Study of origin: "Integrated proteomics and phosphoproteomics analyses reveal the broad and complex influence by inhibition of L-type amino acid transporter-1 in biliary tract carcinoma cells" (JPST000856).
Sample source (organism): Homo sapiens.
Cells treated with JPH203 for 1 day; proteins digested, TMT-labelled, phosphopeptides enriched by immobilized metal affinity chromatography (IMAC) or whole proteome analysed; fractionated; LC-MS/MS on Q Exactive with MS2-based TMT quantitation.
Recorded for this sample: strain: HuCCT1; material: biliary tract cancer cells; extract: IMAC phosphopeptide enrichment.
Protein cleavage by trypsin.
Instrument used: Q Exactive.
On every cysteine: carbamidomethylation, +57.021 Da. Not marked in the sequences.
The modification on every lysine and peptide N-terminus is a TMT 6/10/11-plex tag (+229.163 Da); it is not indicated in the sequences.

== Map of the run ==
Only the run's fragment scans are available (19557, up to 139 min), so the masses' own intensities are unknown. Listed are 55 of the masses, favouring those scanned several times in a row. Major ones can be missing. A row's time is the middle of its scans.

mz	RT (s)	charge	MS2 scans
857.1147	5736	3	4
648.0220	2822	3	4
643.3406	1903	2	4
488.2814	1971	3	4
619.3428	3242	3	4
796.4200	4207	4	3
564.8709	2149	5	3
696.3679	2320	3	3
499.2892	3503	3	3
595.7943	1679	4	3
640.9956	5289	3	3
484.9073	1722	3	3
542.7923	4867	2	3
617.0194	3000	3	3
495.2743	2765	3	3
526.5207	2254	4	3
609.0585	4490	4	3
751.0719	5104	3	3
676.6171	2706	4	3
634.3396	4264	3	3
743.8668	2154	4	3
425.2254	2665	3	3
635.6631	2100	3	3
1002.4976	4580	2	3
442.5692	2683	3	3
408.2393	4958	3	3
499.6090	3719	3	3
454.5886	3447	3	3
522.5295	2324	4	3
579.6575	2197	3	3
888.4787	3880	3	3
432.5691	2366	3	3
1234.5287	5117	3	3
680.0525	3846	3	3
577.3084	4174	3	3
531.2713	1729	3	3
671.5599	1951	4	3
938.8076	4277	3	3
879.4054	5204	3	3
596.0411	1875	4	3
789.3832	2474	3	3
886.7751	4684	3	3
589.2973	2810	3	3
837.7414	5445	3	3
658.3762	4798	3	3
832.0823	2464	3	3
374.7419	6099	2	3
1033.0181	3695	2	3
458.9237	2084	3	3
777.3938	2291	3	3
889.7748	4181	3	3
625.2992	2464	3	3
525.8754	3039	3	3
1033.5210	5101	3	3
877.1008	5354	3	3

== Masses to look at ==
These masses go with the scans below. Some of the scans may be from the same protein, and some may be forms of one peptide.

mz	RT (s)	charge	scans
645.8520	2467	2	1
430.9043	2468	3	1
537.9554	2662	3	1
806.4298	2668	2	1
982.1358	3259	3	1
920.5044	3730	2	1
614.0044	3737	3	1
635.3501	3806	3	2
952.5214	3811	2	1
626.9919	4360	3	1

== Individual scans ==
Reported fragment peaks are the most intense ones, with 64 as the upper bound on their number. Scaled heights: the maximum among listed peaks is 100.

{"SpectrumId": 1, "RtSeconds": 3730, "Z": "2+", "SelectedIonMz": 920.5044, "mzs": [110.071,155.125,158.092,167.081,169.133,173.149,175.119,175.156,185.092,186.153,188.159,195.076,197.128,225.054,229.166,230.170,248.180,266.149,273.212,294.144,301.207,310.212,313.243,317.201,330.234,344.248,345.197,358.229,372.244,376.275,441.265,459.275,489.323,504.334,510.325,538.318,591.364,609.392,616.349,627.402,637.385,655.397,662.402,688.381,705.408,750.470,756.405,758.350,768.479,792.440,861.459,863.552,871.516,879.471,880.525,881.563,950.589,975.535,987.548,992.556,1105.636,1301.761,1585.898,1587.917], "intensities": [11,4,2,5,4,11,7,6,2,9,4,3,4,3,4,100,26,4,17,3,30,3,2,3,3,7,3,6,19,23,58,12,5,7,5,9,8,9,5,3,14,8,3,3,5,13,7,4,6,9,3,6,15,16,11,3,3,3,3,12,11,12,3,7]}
Ions assigned:
mz,ion
169.133,internal PV-CO
197.128,internal PV
230.170,intact tag
273.212,a1
301.207,b1
310.212,internal PVL
344.248,a2
372.244,b2
376.275,y1
441.265,b3-H3PO4
504.334,y2
510.325,internal PVLLS
538.318,b4-H3PO4
591.364,y3
637.385,b5-H3PO4
688.381,y4-NH3
705.408,y4
750.470,b6-H3PO4
792.440,y5
861.459,y6-H2O
863.552,b7-H3PO4
871.516,p-H3PO4^2
879.471,y6
950.589,b8-H3PO4
975.535,y7-NH3
992.556,y7
1105.636,y8
1301.761,y10
First choice: AAS[Phospho]PVLLSSNSQK - 99%
From: ETS domain-containing protein Elk-3 (ELK3, P41970)

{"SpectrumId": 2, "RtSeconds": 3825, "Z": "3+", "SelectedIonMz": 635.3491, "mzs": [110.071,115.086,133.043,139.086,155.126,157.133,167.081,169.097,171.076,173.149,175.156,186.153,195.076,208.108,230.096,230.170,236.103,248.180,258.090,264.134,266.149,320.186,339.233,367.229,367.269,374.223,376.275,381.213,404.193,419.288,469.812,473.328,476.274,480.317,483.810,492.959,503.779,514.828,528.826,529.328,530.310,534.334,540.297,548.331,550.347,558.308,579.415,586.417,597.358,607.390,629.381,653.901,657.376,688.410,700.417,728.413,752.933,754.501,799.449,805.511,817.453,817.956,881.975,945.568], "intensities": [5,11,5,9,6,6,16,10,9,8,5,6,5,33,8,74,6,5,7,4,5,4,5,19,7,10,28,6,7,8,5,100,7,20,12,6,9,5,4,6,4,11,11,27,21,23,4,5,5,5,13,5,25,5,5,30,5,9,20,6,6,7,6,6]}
Ions assigned:
mz,ion
230.170,intact tag
266.149,internal PPA
374.223,b2
376.275,y1
473.328,y2
530.310,a4
540.297,b4-H2O
558.308,b4
586.417,y3
629.381,a5
657.376,b5
700.417,a6
728.413,b6
754.501,y5
799.449,b7
First choice: GSPSVAASS[Phospho]PPAIPK - 85%; else GSPSVAAS[Phospho]SPPAIPK - 15%
The fragments leave the site open.
From: Zinc finger protein 592 (ZNF592, Q92610)

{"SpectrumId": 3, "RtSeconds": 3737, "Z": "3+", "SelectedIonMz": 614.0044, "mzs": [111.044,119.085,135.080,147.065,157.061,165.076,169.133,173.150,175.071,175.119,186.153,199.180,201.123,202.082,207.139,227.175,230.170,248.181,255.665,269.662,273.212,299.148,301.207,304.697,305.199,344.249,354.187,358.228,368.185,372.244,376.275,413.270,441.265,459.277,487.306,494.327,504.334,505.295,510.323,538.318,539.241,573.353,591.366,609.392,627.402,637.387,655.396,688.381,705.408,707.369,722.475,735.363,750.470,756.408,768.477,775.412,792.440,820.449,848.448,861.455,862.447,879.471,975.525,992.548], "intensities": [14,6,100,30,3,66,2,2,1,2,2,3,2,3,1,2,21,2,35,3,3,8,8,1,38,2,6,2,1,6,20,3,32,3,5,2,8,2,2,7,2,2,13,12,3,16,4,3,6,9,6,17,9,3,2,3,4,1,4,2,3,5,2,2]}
Same neutral mass as scan 1, at another charge and at about the same time. Shared peaks include that scan's b2, y1, y2, y3, y4, y5, y6 and y7.
Ions assigned:
mz,ion
230.170,intact tag
273.212,a1
301.207,b1
344.249,a2
372.244,b2
376.275,y1
441.265,b3-H3PO4
487.306,y2-NH3
504.334,y2
538.318,b4-H3PO4
539.241,b3
573.353,y3-H2O
591.366,y3
637.387,b5-H3PO4
688.381,y4-NH3
705.408,y4
707.369,a5
735.363,b5
750.470,b6-H3PO4
775.412,y5-NH3
792.440,y5
820.449,a6
848.448,b6
861.455,y6-H2O
862.447,y6-NH3
879.471,y6
975.525,y7-NH3
992.548,y7
First choice: AAS[Phospho]PVLLSSNSQK - 99%
From: ETS domain-containing protein Elk-3 (ELK3, P41970)

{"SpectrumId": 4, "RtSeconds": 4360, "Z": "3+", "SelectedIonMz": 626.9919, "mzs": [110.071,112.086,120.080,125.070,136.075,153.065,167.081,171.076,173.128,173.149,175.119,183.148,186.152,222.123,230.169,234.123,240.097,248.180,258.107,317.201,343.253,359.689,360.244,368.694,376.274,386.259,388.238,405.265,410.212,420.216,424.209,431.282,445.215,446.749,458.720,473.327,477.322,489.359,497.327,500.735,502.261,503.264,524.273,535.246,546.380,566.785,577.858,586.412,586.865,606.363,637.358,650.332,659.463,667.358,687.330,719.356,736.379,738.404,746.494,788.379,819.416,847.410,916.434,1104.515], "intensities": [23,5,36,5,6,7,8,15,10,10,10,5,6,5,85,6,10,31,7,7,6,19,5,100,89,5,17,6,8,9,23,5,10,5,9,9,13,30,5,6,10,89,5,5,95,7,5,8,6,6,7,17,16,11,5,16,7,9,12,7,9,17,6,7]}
Ions assigned:
mz,ion
120.080,imm. F
230.169,intact tag
317.201,b1
360.244,a2
376.274,y1
388.238,b2
489.359,y2
503.264,b3
546.380,y3
650.332,b4
659.463,y4
719.356,b5-H3PO4
746.494,y5
847.410,b6-H3PO4
First choice: SADFS[Phospho]QSTSIGIK - 95%
From: Fanconi anemia group I protein (FANCI, Q9NVI1)

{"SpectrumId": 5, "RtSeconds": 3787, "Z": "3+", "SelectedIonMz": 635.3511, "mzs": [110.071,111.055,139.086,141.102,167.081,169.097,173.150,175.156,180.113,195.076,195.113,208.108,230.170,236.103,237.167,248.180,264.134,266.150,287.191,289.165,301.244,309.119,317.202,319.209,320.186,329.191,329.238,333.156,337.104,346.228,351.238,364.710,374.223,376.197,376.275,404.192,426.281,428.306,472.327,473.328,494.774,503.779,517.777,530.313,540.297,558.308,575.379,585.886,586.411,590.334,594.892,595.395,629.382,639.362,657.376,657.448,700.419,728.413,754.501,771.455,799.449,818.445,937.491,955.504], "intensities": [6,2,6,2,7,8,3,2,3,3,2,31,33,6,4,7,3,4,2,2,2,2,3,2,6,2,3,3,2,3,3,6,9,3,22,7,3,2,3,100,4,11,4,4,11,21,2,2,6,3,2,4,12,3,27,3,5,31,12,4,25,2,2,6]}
The same precursor as scan 2. Shared peaks include that scan's b4, b5, b6, b7, y1, y2, y3 and y5.
Ions assigned:
mz,ion
141.102,internal PA-CO
169.097,internal PA
195.113,internal PP
230.170,intact tag
237.167,y2^2
266.150,internal PPA
287.191,b1
346.228,a2
374.223,b2
376.275,y1
426.281,y6^2
473.328,y2
530.313,a4
540.297,b4-H2O
558.308,b4
586.411,y3
629.382,a5
639.362,b5-H2O
657.376,b5
657.448,y4
700.419,a6
728.413,b6
754.501,y5
771.455,a7
799.449,b7
955.504,b9-H3PO4
First choice: GSPSVAASS[Phospho]PPAIPK - 80%; else GSPSVAAS[Phospho]SPPAIPK - 15%
The fragments leave the site open.
From: Zinc finger protein 592 (ZNF592, Q92610)

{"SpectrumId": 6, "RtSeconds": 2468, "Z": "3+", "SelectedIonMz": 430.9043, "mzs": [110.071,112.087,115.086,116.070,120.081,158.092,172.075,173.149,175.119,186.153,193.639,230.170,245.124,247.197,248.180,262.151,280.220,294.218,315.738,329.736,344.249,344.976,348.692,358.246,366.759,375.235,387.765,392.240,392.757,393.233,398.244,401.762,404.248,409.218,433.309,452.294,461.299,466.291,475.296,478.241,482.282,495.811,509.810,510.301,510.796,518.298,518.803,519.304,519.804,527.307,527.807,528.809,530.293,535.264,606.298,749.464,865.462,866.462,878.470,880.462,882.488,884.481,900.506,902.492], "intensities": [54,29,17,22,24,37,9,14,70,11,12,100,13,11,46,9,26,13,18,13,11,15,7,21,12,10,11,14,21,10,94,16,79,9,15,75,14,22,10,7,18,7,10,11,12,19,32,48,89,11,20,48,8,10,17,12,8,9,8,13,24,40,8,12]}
Ions assigned:
mz,ion
112.087,imm. R-NH3
120.081,imm. F
158.092,y1-NH3
175.119,y1
230.170,intact tag
245.124,y2-NH3
262.151,y2
294.218,b1^2
329.736,b2^2
358.246,b3^2
392.757,b4-H3PO4^2
398.244,p-H3PO4^3
409.218,y3
466.291,b5-H3PO4^2
478.241,y4-H3PO4
509.810,b6-H3PO4^2
535.264,y5-H3PO4
606.298,y6-H3PO4
865.462,b4-NH3
882.488,b4
First choice: KAGS[Phospho]FSR - 99%
From: Phospholipid transfer protein C2CD2L (C2CD2L, O14523)

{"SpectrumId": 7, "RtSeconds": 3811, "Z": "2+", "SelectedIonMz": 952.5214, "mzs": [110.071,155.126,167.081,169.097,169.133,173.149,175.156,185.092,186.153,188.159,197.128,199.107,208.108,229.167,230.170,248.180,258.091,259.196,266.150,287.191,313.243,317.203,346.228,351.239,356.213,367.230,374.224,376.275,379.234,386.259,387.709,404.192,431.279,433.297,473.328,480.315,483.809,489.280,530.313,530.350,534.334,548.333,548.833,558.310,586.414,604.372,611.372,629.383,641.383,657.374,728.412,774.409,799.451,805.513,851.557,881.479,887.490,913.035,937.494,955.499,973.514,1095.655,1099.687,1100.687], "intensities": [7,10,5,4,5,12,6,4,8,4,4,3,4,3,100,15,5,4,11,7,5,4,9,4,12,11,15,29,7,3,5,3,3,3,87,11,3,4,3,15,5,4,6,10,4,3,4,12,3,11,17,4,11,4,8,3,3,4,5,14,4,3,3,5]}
The same neutral mass as scan 2, in a different charge state and at about the same time. Shared peaks include that scan's b2, b4, b5, b6, b7, y1, y2 and y3.
Ions assigned:
mz,ion
230.170,intact tag
259.196,a1
266.150,internal PPA
287.191,b1
346.228,a2
356.213,b2-H2O
374.224,b2
376.275,y1
379.234,internal PPAI
473.328,y2
530.313,a4
558.310,b4
586.414,y3
629.383,a5
657.374,b5
728.412,b6
799.451,b7
851.557,y6
955.499,b9-H3PO4
First choice: GSPSVAASS[Phospho]PPAIPK - 75%; else GSPSVAAS[Phospho]SPPAIPK - 25%
The fragments leave the site open.
From: Zinc finger protein 592 (ZNF592, Q92610)

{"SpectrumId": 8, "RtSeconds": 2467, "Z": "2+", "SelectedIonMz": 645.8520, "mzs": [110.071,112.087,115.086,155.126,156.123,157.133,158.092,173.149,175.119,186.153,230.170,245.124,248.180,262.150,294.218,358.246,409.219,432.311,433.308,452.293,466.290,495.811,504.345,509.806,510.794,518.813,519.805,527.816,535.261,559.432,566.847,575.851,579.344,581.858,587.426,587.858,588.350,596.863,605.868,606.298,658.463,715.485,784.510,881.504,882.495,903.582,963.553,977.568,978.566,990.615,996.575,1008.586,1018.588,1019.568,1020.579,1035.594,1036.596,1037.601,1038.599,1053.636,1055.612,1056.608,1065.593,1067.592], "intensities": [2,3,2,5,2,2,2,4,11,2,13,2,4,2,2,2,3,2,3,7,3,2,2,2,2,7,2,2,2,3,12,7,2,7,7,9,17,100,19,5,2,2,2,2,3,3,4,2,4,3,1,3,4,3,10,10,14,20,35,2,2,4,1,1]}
The same neutral mass as scan 6, in a different charge state and at about the same time. Recurring here: that scan's y1, y2 and y3.
Ions assigned:
mz,ion
112.087,imm. R-NH3
158.092,y1-NH3
175.119,y1
230.170,intact tag
245.124,y2-NH3
262.150,y2
409.219,y3
466.290,b5-H3PO4^2
509.806,b6-H3PO4^2
535.261,y5-H3PO4
559.432,a1
587.426,b1
596.863,p-H3PO4^2
606.298,y6-H3PO4
658.463,b2
715.485,b3
784.510,b4-H3PO4
First choice: KAGS[Phospho]FSR - 99%
From: Phospholipid transfer protein C2CD2L (C2CD2L, O14523)

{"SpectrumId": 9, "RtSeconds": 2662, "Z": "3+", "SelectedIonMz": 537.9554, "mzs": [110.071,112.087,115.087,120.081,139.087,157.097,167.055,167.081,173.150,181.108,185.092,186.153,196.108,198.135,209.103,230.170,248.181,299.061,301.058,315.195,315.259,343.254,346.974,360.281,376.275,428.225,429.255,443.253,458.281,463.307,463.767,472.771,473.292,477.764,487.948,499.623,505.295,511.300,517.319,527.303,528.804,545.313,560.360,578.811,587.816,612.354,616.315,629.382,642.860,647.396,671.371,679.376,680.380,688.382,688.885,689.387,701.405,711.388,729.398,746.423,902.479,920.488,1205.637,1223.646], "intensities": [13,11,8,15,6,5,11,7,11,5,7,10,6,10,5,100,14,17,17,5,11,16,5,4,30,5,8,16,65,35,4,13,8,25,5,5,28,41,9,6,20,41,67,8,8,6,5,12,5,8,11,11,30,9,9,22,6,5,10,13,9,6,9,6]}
Ions assigned:
mz,ion
112.087,imm. R-NH3
157.097,internal SP-CO
167.081,internal SP-H2O
185.092,internal SP
230.170,intact tag
315.195,y4-H3PO4^2
315.259,a1
343.254,b1
376.275,y1
428.225,internal SPSR
443.253,b6^2
458.281,b2
463.307,y2
477.764,b7-H3PO4^2
505.295,p-H3PO4^3
517.319,a3
527.303,b3-H2O
528.804,y8-H3PO4^2
545.313,b3
560.360,y3
629.382,y4-H3PO4
701.405,a5
711.388,b5-H2O
729.398,b5
First choice: LDSPSRS[Phospho]PSK - 98%
From: Phospholipid transfer protein C2CD2L (C2CD2L, O14523)

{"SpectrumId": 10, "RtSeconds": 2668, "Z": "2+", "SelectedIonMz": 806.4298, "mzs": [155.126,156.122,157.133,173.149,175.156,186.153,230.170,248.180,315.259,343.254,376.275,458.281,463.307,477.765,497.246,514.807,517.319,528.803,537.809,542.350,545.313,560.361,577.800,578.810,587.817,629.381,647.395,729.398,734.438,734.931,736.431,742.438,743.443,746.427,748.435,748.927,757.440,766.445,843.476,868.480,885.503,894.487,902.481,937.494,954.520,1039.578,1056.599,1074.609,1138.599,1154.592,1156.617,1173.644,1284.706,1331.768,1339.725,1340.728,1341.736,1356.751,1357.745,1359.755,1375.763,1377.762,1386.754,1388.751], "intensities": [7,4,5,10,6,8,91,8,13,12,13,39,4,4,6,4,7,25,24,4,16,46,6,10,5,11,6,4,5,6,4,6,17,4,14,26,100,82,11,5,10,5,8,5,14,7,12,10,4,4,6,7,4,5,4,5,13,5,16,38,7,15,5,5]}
Same neutral mass as scan 9, in a different charge state and at about the same time. Shared peaks include scan 9's b1, b2, b3, b5, y1, y2 and y3.
Ions assigned:
mz,ion
230.170,intact tag
315.259,a1
343.254,b1
376.275,y1
458.281,b2
463.307,y2
477.765,b7-H3PO4^2
517.319,a3
528.803,y8-H3PO4^2
542.350,y3-H2O
545.313,b3
560.361,y3
629.381,y4-H3PO4
729.398,b5
757.440,p-H3PO4^2
868.480,b6-NH3
885.503,b6
954.520,b7-H3PO4
1056.599,y8-H3PO4
1138.599,b9-H3PO4
First choice: LDSPSRS[Phospho]PSK - 99%
From: Phospholipid transfer protein C2CD2L (C2CD2L, O14523)

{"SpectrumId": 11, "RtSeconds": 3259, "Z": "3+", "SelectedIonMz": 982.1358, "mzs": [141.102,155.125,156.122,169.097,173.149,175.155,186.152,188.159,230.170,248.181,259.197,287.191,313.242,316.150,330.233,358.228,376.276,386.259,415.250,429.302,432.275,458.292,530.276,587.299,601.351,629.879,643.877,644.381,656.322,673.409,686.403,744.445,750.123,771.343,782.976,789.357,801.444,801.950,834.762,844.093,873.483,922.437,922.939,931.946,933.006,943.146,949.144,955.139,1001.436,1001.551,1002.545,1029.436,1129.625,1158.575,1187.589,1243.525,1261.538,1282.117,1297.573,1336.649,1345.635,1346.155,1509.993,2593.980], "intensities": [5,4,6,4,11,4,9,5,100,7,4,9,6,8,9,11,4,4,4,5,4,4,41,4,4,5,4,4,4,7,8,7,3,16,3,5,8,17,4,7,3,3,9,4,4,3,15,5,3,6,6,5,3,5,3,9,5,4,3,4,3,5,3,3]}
Ions assigned: nothing assigned
First choice: no reliable match

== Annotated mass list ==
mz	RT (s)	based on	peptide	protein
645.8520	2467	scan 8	KAGS[Phospho]FSR	C2CD2L
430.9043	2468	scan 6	KAGS[Phospho]FSR	C2CD2L
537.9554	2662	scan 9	LDSPSRS[Phospho]PSK	C2CD2L
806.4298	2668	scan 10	LDSPSRS[Phospho]PSK	C2CD2L
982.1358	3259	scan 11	unlabelled	-
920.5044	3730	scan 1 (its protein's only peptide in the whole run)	AAS[Phospho]PVLLSSNSQK	ELK3 (rests on one peptide)
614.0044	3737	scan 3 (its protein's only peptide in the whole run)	AAS[Phospho]PVLLSSNSQK	ELK3 (rests on one peptide)
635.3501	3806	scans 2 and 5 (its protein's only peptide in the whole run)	GSPSVAASS[Phospho]PPAIPK (site uncertain)	ZNF592 (rests on one peptide)
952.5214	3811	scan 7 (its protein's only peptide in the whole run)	GSPSVAASS[Phospho]PPAIPK (site uncertain)	ZNF592 (rests on one peptide)
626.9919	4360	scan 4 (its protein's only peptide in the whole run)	SADFS[Phospho]QSTSIGIK	FANCI (rests on one peptide)

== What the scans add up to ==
- Scans 6, 8, 9 and 10: 2 peptides of Phospholipid transfer protein C2CD2L (C2CD2L, O14523). These scans cover residues 462-471 and 678-684 of its 706 residues.